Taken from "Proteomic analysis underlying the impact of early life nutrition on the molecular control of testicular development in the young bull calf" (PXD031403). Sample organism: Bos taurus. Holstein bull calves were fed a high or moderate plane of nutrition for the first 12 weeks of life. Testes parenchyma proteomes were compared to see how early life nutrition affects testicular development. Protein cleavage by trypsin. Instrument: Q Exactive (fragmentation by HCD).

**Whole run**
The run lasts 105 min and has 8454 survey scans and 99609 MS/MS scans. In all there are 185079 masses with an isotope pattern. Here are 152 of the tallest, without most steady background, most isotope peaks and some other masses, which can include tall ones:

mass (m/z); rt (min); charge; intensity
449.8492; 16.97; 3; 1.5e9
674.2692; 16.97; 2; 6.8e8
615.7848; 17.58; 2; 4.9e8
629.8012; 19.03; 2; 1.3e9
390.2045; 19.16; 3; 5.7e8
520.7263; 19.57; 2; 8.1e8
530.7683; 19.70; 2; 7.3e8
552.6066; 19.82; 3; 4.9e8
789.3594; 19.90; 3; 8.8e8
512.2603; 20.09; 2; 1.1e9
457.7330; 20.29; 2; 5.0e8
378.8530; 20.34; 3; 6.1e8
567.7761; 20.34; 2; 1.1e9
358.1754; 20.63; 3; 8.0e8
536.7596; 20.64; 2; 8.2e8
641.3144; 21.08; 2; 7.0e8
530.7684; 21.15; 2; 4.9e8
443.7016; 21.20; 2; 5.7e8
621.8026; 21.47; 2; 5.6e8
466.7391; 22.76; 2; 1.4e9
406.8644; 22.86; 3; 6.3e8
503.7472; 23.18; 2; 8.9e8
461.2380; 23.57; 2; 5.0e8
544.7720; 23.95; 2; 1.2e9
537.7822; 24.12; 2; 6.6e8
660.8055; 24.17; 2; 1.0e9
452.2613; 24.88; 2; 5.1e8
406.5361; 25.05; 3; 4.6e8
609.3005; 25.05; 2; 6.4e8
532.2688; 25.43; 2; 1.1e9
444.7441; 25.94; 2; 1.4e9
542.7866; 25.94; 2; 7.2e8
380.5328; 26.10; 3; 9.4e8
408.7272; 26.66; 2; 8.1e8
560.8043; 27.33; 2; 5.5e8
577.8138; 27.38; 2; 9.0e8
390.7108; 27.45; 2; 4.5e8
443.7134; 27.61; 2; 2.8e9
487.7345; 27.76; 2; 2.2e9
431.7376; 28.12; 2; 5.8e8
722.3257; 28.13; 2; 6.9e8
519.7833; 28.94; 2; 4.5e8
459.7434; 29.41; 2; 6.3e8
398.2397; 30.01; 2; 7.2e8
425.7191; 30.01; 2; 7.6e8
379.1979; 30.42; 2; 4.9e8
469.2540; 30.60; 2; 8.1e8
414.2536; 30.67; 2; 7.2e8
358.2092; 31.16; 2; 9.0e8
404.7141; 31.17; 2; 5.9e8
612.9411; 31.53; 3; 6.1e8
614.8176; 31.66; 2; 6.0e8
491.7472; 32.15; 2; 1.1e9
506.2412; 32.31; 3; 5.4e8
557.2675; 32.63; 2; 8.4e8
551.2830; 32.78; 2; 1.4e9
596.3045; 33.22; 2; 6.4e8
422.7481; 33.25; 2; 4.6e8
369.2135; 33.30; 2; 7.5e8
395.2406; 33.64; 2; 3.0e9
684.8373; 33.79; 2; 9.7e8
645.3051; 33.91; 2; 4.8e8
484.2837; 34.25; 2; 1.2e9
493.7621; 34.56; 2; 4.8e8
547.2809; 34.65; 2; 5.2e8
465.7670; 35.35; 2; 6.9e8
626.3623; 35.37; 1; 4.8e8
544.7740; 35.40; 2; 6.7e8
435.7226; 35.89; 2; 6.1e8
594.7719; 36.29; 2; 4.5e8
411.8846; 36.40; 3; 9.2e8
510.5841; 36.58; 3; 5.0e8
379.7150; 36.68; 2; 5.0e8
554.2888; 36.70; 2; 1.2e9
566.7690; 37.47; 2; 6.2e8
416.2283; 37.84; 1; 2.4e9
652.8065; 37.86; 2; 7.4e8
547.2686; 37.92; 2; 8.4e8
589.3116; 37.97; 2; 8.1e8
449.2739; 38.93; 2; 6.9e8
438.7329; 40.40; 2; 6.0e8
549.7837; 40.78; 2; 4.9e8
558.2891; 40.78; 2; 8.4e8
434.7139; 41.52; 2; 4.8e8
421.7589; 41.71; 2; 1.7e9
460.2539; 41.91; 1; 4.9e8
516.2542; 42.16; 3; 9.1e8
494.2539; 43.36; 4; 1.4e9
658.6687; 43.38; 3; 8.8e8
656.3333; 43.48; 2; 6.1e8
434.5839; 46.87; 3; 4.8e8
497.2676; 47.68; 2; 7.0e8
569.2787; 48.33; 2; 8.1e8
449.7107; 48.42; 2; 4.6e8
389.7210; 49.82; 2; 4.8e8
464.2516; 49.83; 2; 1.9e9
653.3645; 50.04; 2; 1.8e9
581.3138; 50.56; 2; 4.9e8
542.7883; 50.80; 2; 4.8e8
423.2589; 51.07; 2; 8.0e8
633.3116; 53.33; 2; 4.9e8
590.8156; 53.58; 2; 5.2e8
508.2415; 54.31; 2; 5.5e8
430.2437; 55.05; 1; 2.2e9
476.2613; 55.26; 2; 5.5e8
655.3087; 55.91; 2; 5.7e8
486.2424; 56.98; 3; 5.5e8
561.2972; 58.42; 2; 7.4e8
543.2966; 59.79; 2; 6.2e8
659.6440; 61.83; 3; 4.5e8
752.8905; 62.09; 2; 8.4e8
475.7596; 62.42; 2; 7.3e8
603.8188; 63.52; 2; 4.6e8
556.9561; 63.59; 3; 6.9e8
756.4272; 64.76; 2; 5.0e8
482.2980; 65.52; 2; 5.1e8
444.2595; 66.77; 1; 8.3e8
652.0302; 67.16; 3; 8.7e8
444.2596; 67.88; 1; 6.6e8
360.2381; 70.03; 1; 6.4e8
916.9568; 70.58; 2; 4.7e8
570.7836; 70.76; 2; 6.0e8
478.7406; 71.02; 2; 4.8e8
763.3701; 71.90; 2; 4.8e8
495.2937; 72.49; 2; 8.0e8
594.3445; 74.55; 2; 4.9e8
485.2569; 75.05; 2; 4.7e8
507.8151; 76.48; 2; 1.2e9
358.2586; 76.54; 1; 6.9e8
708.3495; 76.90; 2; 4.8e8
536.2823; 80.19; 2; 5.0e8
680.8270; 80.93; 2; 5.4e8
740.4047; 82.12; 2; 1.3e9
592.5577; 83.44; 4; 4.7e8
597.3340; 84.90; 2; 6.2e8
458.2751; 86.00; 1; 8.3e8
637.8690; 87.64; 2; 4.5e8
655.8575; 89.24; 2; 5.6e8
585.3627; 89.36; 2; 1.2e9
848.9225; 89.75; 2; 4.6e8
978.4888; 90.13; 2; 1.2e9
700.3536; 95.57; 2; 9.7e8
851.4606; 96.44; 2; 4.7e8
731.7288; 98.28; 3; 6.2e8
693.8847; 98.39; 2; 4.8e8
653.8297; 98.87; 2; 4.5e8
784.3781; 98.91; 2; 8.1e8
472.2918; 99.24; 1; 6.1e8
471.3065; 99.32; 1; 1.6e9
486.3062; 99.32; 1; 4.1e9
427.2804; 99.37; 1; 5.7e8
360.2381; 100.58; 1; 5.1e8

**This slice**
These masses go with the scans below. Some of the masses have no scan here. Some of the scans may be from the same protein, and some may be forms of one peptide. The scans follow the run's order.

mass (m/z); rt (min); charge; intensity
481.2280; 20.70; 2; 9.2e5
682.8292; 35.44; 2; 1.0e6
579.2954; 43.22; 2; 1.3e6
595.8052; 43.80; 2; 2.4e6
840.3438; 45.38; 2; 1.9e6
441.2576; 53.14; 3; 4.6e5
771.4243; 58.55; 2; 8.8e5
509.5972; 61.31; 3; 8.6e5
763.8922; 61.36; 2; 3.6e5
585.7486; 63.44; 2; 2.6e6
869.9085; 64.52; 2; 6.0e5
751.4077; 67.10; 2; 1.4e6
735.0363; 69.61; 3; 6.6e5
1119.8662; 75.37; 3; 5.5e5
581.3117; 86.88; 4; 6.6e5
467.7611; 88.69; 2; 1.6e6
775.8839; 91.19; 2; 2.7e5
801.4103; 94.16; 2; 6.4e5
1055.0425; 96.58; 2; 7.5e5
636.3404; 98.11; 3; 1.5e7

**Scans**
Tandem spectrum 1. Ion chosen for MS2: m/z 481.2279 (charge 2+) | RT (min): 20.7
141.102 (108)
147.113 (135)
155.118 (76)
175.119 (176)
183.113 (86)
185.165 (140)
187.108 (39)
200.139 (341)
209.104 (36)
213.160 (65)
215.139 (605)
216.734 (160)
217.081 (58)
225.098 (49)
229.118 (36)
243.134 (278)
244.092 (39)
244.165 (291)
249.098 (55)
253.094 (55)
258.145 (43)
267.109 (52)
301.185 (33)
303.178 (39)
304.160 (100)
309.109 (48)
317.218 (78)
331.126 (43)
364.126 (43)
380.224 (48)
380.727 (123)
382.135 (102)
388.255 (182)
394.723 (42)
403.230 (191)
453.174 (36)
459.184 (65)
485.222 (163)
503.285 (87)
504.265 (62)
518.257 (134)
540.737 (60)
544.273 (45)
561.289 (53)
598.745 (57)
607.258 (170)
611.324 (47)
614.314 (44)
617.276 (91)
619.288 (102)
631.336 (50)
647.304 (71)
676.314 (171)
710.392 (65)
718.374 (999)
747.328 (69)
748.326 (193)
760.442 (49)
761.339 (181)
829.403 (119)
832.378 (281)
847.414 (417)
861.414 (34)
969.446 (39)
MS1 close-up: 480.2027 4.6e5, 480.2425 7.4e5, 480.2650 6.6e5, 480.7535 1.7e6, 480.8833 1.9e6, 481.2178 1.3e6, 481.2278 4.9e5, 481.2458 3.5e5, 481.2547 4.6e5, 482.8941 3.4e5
Assignments: y2 at 244.17 | y6 at 676.31 | y1 at 147.11 | y8-17 at 829.40 | y5 at 561.29 | a3 at 258.15
Best hit: DGIDTTDPK - 0.90
Source protein: KIAA0408 (KIAA0408, A0A3Q1MKL0)
Further peaks fit a co-eluting peptide: NIDEHANEDVER/3 at m/z 480.88, with y1 at 175.12 | y2 at 304.16 | y3 at 403.23 | y4 at 518.26 | y5 at 647.30 | y6 at 761.34 | y7 at 832.38

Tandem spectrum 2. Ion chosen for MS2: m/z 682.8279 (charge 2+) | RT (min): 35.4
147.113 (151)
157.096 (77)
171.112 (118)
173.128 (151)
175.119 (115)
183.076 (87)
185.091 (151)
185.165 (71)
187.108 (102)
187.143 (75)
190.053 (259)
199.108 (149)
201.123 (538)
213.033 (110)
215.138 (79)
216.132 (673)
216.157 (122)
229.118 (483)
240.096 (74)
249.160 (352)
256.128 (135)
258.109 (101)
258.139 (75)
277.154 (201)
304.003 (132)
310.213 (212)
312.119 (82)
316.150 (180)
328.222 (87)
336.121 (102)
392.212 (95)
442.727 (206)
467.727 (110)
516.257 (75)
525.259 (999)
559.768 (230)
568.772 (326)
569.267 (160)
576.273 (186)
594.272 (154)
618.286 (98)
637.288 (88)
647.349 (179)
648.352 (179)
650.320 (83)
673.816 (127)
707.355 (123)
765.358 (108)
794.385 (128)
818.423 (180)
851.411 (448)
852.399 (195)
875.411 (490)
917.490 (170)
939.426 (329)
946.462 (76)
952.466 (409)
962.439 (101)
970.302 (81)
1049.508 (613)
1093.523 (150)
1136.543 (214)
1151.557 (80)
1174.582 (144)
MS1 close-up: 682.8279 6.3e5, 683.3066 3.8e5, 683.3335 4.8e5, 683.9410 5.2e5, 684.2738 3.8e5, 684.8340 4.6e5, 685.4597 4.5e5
Assignments: y11^2+ at 525.26 | y11 at 1049.51 | a2 at 201.12 | b2 at 229.12 | y9 at 851.41 | y10 at 952.47 | y12^2+ at 568.77 | y12-18^2+ at 559.77 | y12 at 1136.54 | b3 at 316.15 | y6 at 594.27 | SP internal at 185.09 | y1 at 147.11 | PT internal at 199.11 | PTG internal at 256.13 | y8 at 794.39 | y7 at 707.36 | PT-28 internal at 171.11 | y10-18^2+ at 467.73 | y4 at 392.21 | SP-28 internal at 157.10 | y11-18^2+ at 516.26
Best hit: DLSPTGSISDSSAK - 0.99
Source protein: Poly(A)-specific ribonuclease PARN (PARN, P69341)

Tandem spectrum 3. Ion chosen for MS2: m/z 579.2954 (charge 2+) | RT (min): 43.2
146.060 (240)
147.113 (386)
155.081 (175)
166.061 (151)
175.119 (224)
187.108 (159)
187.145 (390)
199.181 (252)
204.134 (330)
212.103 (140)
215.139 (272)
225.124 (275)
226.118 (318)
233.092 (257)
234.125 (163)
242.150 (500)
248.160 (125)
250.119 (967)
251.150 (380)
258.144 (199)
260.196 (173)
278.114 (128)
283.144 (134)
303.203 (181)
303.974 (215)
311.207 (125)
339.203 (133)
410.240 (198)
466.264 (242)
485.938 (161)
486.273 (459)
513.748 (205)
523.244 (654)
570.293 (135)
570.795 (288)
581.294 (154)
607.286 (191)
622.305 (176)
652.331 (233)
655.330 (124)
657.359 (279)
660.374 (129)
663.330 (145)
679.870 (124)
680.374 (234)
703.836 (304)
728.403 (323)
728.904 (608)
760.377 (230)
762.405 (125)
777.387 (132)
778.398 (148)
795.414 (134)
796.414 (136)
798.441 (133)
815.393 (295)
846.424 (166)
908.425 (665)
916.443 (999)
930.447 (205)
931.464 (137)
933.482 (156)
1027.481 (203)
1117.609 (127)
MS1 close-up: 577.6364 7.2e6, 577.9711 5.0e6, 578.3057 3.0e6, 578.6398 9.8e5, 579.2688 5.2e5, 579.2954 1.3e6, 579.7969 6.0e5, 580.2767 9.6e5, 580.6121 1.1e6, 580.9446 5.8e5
Assignments: y8 at 916.44 | b2 at 242.15 | y1 at 147.11 | y2 at 204.13 | y7 at 815.39 | b2-17 at 225.12 | y4 at 466.26 | y6 at 652.33 | y9-18^2+ at 513.75 | y9-17 at 1027.48 | y3 at 303.20 | y2-17 at 187.11 | y5 at 581.29 | prec-18^2+ at 570.29
Best hit: IQTYADYVGK - 0.99
Source protein: Poly(A)-specific ribonuclease PARN (PARN, P69341)

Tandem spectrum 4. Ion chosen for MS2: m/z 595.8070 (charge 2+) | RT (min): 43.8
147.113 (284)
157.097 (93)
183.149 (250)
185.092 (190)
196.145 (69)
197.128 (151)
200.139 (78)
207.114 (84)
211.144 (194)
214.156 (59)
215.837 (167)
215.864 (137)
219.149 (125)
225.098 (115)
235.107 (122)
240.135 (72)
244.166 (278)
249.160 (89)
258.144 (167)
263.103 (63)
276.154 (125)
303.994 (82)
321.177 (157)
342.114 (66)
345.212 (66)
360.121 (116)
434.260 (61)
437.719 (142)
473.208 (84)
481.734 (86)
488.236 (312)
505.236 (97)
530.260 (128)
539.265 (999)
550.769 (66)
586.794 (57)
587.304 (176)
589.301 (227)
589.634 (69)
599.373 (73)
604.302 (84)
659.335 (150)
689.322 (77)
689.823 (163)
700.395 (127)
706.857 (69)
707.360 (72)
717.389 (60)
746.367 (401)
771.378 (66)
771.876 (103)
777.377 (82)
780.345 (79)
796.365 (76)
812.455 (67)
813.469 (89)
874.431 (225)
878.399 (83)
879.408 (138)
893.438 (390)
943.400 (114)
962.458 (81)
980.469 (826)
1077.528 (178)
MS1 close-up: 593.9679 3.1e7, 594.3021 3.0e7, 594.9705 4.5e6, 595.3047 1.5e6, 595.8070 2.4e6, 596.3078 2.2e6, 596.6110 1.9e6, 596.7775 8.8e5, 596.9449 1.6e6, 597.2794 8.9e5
Assignments: y10^2+ at 539.27 | y9 at 980.47 | y7 at 746.37 | y8 at 893.44 | y1 at 147.11 | y2 at 244.17 | a2 at 183.15 | b6 at 589.30 | b2 at 211.14 | PS internal at 185.09 | y10 at 1077.53 | y6 at 659.34 | y10-18^2+ at 530.26 | SF internal at 235.11 | PS-28 internal at 157.10 | y9-18^2+ at 481.73 | SF-28 internal at 207.11 | y9-18 at 962.46 | y3 at 345.21
Best hit: LPSFSGQETPK - 0.99
Source protein: MAP7 domain containing 2 (MAP7D2, A0AAA9SFZ5)

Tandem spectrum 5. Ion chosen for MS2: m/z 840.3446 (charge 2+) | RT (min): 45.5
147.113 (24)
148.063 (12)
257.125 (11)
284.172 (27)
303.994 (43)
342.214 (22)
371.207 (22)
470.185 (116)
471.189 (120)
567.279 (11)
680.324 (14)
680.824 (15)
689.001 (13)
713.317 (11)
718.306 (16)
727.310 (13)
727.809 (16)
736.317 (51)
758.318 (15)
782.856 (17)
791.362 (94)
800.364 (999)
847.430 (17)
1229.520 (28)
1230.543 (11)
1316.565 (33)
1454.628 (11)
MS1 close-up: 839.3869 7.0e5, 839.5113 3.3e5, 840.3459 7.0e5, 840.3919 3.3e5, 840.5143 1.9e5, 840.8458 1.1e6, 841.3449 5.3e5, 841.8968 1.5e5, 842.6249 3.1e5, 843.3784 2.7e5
Assignments: none
Best hit: unassigned

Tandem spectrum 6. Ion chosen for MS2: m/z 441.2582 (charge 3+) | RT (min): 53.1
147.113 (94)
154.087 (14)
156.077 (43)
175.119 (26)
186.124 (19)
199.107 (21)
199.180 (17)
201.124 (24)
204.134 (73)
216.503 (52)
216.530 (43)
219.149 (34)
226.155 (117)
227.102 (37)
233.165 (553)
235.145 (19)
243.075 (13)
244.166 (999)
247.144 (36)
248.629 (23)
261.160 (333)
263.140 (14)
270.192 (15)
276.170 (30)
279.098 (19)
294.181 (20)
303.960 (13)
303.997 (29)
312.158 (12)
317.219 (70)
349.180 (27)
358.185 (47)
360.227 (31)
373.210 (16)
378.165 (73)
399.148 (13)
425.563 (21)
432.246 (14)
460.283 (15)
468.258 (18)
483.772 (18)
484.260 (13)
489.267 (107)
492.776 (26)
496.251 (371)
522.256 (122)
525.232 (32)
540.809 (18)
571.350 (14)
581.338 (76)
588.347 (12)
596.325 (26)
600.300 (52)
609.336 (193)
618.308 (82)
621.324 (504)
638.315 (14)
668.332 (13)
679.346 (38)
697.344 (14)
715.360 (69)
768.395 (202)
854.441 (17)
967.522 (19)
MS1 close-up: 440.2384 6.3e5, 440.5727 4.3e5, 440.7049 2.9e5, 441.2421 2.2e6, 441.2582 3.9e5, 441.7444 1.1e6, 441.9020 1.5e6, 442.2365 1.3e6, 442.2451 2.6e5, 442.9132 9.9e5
Assignments: y2 at 276.17 | y1 at 175.12 | y10-17^2+ at 596.33 | y8 at 967.52 | y9^2+ at 540.81 | y7 at 854.44 | y4 at 460.28 | y8^2+ at 484.26 | y5 at 588.35
Best hit: IQLLEHQLATR - 0.90
Source protein: Coiled-coil serine rich protein 2 (CCSER2, A0A3Q1LXN1)
Further peaks fit a co-eluting peptide: LFVYDPK/2 at m/z 441.24, with y1 at 147.11 | y2 at 244.17 | b2 at 261.16 | b3 at 360.23 | y4 at 522.26 | y5 at 621.32 | b5 at 638.32

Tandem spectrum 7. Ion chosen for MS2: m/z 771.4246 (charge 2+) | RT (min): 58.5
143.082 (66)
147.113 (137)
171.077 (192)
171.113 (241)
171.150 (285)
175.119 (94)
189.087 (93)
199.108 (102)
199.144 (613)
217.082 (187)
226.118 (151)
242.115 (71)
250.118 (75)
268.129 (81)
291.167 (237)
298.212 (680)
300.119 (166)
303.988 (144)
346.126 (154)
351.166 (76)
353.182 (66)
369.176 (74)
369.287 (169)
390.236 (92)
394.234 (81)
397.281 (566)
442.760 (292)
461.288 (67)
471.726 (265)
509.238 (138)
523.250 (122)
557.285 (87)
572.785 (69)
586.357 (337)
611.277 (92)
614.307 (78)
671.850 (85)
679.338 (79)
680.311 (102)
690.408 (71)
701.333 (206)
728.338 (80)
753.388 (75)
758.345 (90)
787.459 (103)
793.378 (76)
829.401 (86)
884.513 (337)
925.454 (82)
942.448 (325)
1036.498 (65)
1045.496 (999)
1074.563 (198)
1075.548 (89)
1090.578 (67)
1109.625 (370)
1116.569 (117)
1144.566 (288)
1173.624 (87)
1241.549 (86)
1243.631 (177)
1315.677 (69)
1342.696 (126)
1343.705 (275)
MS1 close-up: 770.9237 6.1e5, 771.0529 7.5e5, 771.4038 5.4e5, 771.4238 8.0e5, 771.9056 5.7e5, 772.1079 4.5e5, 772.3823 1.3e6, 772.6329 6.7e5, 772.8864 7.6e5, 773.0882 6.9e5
Assignments: none
Best hit: none found

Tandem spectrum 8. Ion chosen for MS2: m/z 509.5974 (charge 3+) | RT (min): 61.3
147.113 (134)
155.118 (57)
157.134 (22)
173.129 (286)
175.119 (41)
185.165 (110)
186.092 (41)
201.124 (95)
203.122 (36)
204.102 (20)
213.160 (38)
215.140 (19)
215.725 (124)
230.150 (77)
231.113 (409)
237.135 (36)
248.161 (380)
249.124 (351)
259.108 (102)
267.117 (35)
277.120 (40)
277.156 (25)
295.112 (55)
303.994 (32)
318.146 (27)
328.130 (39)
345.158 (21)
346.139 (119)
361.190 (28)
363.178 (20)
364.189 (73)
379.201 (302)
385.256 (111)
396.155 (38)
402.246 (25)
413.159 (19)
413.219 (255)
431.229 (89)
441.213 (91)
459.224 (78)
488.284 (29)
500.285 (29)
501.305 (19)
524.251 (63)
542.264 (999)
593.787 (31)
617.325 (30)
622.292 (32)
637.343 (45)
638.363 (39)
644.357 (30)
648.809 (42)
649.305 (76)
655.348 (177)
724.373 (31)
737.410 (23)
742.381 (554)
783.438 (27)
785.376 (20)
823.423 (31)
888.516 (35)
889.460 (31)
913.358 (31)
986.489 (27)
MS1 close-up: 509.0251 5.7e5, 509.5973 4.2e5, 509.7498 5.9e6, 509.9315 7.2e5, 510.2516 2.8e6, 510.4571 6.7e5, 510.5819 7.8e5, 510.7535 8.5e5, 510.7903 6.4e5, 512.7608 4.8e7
Assignments: y3 at 385.26 | a2 at 185.17 | y10-17^2+ at 649.31 | y5 at 637.34 | y10-18^2+ at 648.81 | y1 at 175.12 | b2 at 213.16 | y9^2+ at 593.79 | y6 at 823.42 | y4 at 500.29 | y7 at 986.49
Best hit: LVQAEYWHDPIR - 0.90
Source protein: Palmitoyl-protein thioesterase 1 (PPT1, P45478)

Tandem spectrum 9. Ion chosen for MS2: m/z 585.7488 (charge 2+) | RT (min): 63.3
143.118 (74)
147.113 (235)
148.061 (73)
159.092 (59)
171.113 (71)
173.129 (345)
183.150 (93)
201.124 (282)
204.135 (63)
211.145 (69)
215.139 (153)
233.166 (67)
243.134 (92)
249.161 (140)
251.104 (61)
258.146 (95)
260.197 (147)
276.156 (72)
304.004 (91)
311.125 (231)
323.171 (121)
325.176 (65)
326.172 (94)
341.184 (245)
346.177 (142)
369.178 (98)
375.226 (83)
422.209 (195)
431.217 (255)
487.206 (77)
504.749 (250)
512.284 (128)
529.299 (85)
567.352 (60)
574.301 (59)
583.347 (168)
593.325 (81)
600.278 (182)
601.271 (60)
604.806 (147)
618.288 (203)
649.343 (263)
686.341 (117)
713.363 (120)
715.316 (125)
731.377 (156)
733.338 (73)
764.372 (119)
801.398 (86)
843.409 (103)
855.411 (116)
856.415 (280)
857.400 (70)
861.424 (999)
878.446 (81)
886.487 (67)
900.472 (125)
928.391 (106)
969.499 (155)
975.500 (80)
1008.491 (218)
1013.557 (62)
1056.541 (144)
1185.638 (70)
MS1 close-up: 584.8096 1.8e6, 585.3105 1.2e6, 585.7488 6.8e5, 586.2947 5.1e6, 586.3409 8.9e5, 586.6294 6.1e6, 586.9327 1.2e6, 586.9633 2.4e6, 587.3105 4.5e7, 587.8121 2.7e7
Assignments: y2 at 311.13 | y1 at 148.06 | immonium W at 159.09
Best hit: SC(+57.02)AQNWIYE - 0.30
Source protein: Nucleoside diphosphate kinase A 2 (NME1-2, P52175) (or a close relative), if the peptide is right

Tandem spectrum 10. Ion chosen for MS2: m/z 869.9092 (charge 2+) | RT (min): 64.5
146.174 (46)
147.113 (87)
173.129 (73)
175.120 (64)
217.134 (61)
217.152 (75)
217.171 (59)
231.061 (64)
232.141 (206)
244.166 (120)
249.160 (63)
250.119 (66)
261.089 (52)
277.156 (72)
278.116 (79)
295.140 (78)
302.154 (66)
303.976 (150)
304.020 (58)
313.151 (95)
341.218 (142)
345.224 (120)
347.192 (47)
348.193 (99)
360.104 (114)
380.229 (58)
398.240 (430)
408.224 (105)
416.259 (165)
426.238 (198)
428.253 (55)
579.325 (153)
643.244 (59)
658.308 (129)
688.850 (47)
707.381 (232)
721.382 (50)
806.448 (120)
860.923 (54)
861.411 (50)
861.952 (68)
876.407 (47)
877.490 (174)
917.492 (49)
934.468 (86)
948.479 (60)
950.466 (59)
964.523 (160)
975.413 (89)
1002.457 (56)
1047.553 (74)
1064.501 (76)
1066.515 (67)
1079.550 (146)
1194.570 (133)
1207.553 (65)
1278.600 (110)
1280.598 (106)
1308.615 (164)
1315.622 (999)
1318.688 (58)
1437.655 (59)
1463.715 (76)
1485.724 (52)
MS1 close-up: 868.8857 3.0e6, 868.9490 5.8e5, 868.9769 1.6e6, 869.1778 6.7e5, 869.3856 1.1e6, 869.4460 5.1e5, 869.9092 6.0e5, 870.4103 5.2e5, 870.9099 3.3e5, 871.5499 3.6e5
Assignments: y6 at 707.38 | y2 at 232.14 | y8 at 877.49 | y4 at 416.26 | y12 at 1308.62 | y9 at 964.52 | y5 at 579.33 | y10 at 1079.55 | y11 at 1194.57 | y7 at 806.45 | y3 at 345.22 | YAI internal at 348.19 | b3 at 302.15 | y1 at 175.12 | b6-17 at 643.24 | y13 at 1437.66
Best hit: LGMENDDSAVQYAIGR - 0.99
Source protein: Cleavage stimulation factor subunit 1 (CSTF1, A0JN63)

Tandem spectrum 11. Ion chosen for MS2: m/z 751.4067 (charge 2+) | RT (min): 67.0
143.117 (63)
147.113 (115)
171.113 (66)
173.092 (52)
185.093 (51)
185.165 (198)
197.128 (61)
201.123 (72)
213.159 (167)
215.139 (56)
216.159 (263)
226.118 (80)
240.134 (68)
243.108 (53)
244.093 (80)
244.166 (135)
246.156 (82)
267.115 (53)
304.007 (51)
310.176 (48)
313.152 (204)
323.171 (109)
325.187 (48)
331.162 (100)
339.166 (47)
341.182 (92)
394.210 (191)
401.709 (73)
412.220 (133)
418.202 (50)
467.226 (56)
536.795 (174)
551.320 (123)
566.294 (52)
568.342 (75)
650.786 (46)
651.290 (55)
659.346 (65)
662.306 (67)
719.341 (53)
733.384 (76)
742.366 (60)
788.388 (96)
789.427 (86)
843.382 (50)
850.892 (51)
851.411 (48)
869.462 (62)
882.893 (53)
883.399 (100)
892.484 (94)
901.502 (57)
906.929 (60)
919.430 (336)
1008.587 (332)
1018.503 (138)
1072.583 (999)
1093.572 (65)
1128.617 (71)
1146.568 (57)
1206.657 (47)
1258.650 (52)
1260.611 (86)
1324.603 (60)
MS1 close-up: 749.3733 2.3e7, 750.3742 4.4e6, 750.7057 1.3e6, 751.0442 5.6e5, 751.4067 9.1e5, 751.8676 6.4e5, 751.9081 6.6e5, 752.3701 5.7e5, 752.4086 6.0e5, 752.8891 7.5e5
Assignments: y10 at 1072.58 | y10-64 at 1008.59 | b4-18 at 313.15 | y10^2+ at 536.80 | b5-18 at 412.22 | b4 at 331.16 | PSVG internal at 341.18 | y7 at 789.43 | b3-18 at 226.12 | b2 at 173.09
Best hit: ATASVPSVGLM(+15.99)SPLR - 0.90
Source protein: MAP7 domain containing 2 (MAP7D2, A0AAA9SFZ5)
Further peaks fit a co-eluting peptide: ELNQVMEQLGDAR/2 at m/z 751.87, with y2 at 246.16 | y4 at 418.20 | y6 at 659.35 | y7 at 788.39 | y8 at 919.43 | y9 at 1018.50

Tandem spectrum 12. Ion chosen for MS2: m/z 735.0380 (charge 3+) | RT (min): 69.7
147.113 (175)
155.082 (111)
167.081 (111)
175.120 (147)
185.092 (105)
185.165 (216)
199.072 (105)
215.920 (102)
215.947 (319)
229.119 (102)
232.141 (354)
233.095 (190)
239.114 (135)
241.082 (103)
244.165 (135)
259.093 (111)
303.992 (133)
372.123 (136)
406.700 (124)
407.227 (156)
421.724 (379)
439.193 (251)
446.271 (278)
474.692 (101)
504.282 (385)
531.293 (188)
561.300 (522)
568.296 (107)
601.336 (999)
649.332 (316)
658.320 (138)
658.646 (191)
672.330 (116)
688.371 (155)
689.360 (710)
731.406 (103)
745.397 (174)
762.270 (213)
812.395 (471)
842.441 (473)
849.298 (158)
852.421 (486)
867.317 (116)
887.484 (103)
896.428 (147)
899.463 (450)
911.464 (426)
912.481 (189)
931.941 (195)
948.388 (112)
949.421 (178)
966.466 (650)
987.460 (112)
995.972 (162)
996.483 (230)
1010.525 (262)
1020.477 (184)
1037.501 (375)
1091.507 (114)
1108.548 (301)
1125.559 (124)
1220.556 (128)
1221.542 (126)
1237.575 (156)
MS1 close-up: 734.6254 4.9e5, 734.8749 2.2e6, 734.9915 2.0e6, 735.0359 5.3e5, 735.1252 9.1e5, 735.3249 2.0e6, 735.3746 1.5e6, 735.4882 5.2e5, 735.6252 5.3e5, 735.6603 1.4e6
Assignments: a2 at 185.17 | y14^2+ at 931.94 | y8^2+ at 531.29 | y15^2+ at 995.97 | y13^2+ at 896.43 | y1 at 175.12 | y15-17^2+ at 987.46
Best hit: LVQAEYWHDPIREDIYR - 0.90
Source protein: Palmitoyl-protein thioesterase 1 (PPT1, P45478)
Further peaks fit a co-eluting peptide: HTEAPLYVVDKPVLEESEGPGSPPPYK/4 at m/z 734.62, with y1 at 147.11 | b2 at 239.11 | y3 at 407.23 | b4 at 439.19 | y4 at 504.28 | y5 at 601.34 | b6 at 649.33 | y6 at 688.37 | b7 at 812.40 | y8 at 842.44 | y9 at 899.46 | b8 at 911.46 | b10 at 1125.56

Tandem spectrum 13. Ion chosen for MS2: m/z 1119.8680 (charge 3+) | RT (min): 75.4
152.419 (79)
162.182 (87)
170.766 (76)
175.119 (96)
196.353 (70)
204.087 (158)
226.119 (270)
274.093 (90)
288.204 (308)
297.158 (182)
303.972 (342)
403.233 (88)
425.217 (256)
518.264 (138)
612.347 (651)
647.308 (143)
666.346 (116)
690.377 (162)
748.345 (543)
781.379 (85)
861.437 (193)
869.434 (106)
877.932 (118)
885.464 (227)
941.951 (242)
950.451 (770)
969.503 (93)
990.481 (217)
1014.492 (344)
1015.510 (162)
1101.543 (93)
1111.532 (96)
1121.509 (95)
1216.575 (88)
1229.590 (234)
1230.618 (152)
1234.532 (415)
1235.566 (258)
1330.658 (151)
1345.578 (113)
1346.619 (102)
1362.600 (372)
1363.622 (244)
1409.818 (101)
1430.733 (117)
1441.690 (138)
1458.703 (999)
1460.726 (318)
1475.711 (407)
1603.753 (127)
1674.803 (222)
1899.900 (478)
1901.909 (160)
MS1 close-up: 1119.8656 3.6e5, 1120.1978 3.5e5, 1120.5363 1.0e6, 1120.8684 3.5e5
Assignments: b12 at 1458.70 | y16^2+ at 950.45 | b5 at 612.35 | y6 at 748.35 | y16 at 1899.90 | y10 at 1234.53 | y12 at 1475.71 | y11 at 1362.60 | b8 at 1014.49 | y2 at 288.20 | QP internal at 226.12 | QPQA internal at 425.22 | b16^2+ at 941.95 | b10 at 1229.59 | b7 at 885.46 | y14 at 1674.80 | y8 at 990.48 | y7 at 861.44 | PQA internal at 297.16 | b11 at 1330.66 | y5 at 647.31 | b12-17 at 1441.69 | y4 at 518.26 | y13 at 1603.75 | b15^2+ at 877.93 | y11-17 at 1345.58 | y1 at 175.12 | b19-17^2+ at 1111.53 | b9 at 1101.54 | y3 at 403.23
Best hit: ERNLVSWESQTQPQAQLQDEEITEDDLR - 0.99
Source protein: Syntaxin-7 (STX7, Q3ZBT5)

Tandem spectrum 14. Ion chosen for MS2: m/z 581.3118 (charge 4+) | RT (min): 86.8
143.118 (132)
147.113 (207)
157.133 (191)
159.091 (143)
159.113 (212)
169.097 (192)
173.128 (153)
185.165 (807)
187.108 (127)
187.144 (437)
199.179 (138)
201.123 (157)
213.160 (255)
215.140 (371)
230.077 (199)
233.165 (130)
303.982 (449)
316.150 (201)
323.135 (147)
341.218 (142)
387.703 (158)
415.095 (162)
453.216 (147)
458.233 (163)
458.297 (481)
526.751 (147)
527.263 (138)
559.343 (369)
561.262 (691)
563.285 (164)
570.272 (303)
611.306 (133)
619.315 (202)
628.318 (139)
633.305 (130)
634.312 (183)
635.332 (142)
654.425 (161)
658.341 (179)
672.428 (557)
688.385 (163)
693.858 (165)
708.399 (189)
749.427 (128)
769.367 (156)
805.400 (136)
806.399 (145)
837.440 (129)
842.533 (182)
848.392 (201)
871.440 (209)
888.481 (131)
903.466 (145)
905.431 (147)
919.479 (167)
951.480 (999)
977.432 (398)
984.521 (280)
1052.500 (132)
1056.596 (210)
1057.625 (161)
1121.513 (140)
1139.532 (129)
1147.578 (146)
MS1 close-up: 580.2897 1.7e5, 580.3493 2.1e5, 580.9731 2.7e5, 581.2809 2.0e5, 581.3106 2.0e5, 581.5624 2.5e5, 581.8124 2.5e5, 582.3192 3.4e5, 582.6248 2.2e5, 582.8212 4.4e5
Assignments: b10-18^2+ at 561.26 | y6 at 672.43 | y4 at 458.30 | y5 at 559.34 | b10^2+ at 570.27 | y1 at 147.11 | a2 at 157.13 | y8 at 842.53 | y6-18 at 654.43 | b7^2+ at 387.70 | b14^2+ at 769.37 | b8^2+ at 453.22 | b9^2+ at 526.75 | b8 at 905.43 | b10-18 at 1121.51 | b9 at 1052.50 | b10 at 1139.53
Best hit: AIHIHSDMFSVQNGLLTPTLK - 0.99
Source protein: Long-chain-fatty-acid--CoA ligase (ACSL6, A0A3Q1NEA4)

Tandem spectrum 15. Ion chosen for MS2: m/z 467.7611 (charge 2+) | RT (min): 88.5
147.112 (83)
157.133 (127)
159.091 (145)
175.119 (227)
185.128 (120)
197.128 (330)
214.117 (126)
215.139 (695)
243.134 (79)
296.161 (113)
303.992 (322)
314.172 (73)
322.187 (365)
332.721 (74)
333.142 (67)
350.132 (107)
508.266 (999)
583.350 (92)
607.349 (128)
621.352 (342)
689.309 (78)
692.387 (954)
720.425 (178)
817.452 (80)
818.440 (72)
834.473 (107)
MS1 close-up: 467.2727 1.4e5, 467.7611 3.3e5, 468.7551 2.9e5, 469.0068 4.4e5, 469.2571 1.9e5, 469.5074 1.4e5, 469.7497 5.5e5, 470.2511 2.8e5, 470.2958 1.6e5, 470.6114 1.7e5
Assignments: y3 at 508.27 | y5 at 692.39 | a2 at 215.14 | y2 at 322.19 | y4 at 621.35 | y1 at 175.12 | immonium W at 159.09 | IA-28 internal at 157.13 | IA internal at 185.13 | b3-18 at 296.16 | b2 at 243.13 | b3 at 314.17
Best hit: EIALWFR - 0.99
Source protein: Nucleoside diphosphate kinase A 2 (NME1-2, P52175)

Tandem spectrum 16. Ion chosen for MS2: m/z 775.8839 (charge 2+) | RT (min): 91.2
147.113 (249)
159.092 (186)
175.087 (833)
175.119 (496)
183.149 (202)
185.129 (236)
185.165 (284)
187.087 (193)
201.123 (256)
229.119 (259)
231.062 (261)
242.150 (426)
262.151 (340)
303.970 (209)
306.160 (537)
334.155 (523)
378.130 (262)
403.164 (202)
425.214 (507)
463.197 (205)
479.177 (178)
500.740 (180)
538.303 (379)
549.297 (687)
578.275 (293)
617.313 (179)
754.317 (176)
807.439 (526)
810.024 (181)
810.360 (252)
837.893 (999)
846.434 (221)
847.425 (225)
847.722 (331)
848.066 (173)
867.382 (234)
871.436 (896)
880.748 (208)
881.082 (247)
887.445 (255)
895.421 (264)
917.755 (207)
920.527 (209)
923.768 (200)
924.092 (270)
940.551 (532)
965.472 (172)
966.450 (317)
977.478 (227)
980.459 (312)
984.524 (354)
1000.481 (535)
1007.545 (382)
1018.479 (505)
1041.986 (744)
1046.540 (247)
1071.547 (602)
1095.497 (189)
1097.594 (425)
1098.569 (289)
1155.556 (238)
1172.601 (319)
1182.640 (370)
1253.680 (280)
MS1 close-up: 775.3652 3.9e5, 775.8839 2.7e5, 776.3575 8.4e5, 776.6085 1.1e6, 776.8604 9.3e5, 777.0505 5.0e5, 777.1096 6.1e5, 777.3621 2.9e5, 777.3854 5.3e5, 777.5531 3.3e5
Assignments: none
Best hit: not identified
Some peaks fit a peptide that may have been co-isolated: DDFTSLSM(+15.99)VLYSR/2 at m/z 775.36, with y1 at 175.12 | b2 at 231.06 | y2 at 262.15 | b3 at 378.13 | y3 at 425.21 | b4 at 479.18 | y7 at 871.44 | y8 at 984.52 | y9 at 1071.55 | y10 at 1172.60

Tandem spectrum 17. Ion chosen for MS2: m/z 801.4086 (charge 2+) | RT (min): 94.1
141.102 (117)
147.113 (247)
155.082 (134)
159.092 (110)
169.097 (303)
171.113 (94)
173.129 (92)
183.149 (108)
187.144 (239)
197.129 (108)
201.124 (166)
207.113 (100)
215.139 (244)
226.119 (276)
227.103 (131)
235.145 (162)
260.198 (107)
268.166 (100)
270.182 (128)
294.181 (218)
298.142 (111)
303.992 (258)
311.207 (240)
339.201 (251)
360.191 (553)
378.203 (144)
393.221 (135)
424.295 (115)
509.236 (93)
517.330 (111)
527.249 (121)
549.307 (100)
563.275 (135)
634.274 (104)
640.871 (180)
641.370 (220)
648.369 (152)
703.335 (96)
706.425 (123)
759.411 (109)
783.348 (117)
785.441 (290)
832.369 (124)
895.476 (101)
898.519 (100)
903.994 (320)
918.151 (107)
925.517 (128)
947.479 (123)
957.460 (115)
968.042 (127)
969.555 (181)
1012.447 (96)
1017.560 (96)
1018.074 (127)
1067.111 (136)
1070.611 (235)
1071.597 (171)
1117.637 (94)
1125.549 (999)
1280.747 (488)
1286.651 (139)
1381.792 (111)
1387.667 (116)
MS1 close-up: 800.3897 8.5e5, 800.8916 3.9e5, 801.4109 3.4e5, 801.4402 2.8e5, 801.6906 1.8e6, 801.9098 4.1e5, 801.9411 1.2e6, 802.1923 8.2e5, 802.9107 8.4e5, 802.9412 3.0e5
Assignments: y9 at 1125.55 | b3-18 at 360.19 | y1 at 147.11 | b2 at 215.14 | a2 at 187.14 | y2 at 294.18 | b3 at 378.20 | y9^2+ at 563.28 | y11 at 1387.67 | y7 at 957.46 | PAE internal at 298.14 | b2-18 at 197.13 | VPA internal at 268.17 | PAEYLE internal at 703.34
Best hit: ITYVPAEYLEEFK - 0.99
Source protein: Multiple PDZ domain protein (MPDZ, A0A3Q1LKW6)

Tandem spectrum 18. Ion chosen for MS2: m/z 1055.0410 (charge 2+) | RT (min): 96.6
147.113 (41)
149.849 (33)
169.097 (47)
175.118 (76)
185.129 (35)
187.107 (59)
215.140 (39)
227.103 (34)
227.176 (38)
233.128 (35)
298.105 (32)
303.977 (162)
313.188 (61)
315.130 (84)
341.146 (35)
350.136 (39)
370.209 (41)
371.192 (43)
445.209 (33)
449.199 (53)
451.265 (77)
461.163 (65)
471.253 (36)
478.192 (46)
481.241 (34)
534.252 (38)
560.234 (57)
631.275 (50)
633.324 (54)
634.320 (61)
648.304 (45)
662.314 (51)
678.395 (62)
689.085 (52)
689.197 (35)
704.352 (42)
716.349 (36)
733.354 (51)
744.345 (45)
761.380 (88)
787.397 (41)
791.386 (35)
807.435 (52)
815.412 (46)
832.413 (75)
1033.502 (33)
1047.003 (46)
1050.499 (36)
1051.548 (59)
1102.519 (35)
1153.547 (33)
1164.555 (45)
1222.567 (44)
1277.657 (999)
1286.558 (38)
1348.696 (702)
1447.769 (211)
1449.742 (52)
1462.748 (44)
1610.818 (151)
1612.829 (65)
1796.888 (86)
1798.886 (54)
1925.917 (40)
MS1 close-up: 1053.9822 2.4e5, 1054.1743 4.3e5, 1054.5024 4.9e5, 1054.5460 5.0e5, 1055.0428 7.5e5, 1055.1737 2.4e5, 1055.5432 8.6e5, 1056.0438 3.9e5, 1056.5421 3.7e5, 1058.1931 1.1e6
Assignments: y10 at 1277.66 | y11 at 1348.70 | y12 at 1447.77 | y13 at 1610.82 | b7 at 761.38 | y15 at 1796.89 | QGE internal at 315.13 | y3 at 451.27 | y1 at 175.12 | b8 at 832.41 | y5 at 678.40 | b3 at 313.19 | a6 at 634.32 | y8 at 1051.55 | y6 at 807.44 | b6 at 662.31 | AP internal at 169.10 | QGEY internal at 478.19 | b7-17 at 744.35 | b4 at 370.21 | GEY internal at 350.14 | b2 at 185.13 | b5-18 at 481.24 | PE internal at 227.10
Best hit: LAQGEYVAPEMIENIYIR - 0.99
Source protein: Long-chain-fatty-acid--CoA ligase (ACSL6, A0A3Q1NEA4)

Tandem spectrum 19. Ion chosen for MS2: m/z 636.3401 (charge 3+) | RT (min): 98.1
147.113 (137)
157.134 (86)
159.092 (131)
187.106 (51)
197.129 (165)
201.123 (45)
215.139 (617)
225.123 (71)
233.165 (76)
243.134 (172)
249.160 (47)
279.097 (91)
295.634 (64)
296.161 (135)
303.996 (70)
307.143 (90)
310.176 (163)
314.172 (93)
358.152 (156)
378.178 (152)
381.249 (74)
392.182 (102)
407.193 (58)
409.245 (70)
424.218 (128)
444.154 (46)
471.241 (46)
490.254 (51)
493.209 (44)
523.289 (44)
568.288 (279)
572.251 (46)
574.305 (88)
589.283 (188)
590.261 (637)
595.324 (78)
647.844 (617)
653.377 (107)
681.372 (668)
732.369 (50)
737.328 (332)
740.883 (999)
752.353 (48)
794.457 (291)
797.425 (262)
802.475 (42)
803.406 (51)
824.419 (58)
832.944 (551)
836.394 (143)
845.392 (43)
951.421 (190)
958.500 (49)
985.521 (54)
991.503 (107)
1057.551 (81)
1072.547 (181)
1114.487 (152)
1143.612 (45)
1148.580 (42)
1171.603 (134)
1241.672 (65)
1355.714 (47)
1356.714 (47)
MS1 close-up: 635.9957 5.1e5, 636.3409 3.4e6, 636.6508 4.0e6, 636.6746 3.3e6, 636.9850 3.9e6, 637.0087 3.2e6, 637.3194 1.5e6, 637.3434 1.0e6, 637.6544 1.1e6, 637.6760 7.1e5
Assignments: y11^2+ at 740.88 | a2 at 215.14 | y10^2+ at 647.84 | y13^2+ at 832.94 | y12^2+ at 797.43 | b2 at 243.13 | y2 at 310.18 | y1 at 147.11 | b3-18 at 296.16 | immonium W at 159.09 | y3 at 424.22 | y8 at 991.50 | b3 at 314.17 | y9^2+ at 574.31 | b5-18 at 595.32 | b2-18 at 225.12 | b4-18 at 409.25 | y3-17 at 407.19 | WFR internal at 490.25 | y11-17^2+ at 732.37 | y4 at 523.29
Best hit: EIALWFRPEELVNYK - 0.99
Source protein: Nucleoside diphosphate kinase A 2 (NME1-2, P52175)
Further peaks fit a co-eluting peptide: HGYPLIIYDVFPDAC(+57.02)K/3 at m/z 636.65, with y2 at 307.14 | b3 at 358.15 | y3 at 378.18 | y4 at 493.21 | b5 at 568.29 | y5 at 590.26 | b6 at 681.37 | y6 at 737.33 | b7 at 794.46 | y7 at 836.39 | y8 at 951.42 | b9 at 1072.55 | y9 at 1114.49

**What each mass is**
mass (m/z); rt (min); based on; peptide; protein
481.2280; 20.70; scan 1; DGIDTTDPK; KIAA0408 (A0A3Q1MKL0)
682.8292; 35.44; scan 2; DLSPTGSISDSSAK; PARN
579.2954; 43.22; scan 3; IQTYADYVGK; PARN
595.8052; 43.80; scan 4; LPSFSGQETPK; MAP7D2
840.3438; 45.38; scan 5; no label; -
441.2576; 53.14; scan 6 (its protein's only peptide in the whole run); IQLLEHQLATR; CCSER2 (rests on one peptide)
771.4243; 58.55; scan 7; no label; -
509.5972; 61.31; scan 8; LVQAEYWHDPIR; PPT1
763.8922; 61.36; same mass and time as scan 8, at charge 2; LVQAEYWHDPIR; PPT1
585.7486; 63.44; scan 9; SC(+57.02)AQNWIYE (only a guess); NME1-2 (or a close relative), if the peptide is right
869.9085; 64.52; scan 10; LGMENDDSAVQYAIGR; CSTF1
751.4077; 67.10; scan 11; ATASVPSVGLM(+15.99)SPLR; MAP7D2
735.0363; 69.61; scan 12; LVQAEYWHDPIREDIYR; PPT1
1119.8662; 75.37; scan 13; ERNLVSWESQTQPQAQLQDEEITEDDLR; STX7
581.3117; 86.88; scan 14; AIHIHSDMFSVQNGLLTPTLK; ACSL6
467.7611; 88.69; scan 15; EIALWFR; NME1-2
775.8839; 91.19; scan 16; no label; -
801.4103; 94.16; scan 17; ITYVPAEYLEEFK; MPDZ
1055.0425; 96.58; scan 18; LAQGEYVAPEMIENIYIR; ACSL6
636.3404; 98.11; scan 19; EIALWFRPEELVNYK; NME1-2

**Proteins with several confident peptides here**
- Scans 2 and 3: 2 peptides of Poly(A)-specific ribonuclease PARN (PARN, P69341). These scans cover residues 506-515 and 617-630 of its 638 residues.
- Scans 4 and 11: 2 peptides of MAP7 domain containing 2 (MAP7D2, A0AAA9SFZ5). These scans cover residues 302-316 and 355-365 of its 765 residues.
- Scans 8 and 12: 2 peptides of Palmitoyl-protein thioesterase 1 (PPT1, P45478). These scans cover residues 180-196 of its 306 residues.
- Scans 14 and 18: 2 peptides of Long-chain-fatty-acid--CoA ligase (ACSL6, A0A3Q1NEA4). These scans cover residues 655-672 and 748-768 of its 790 residues.
- Scans 15 and 19: 2 peptides of Nucleoside diphosphate kinase A 2 (NME1-2, P52175). These scans cover residues 129-143 of its 152 residues. Scan 9 may belong here too.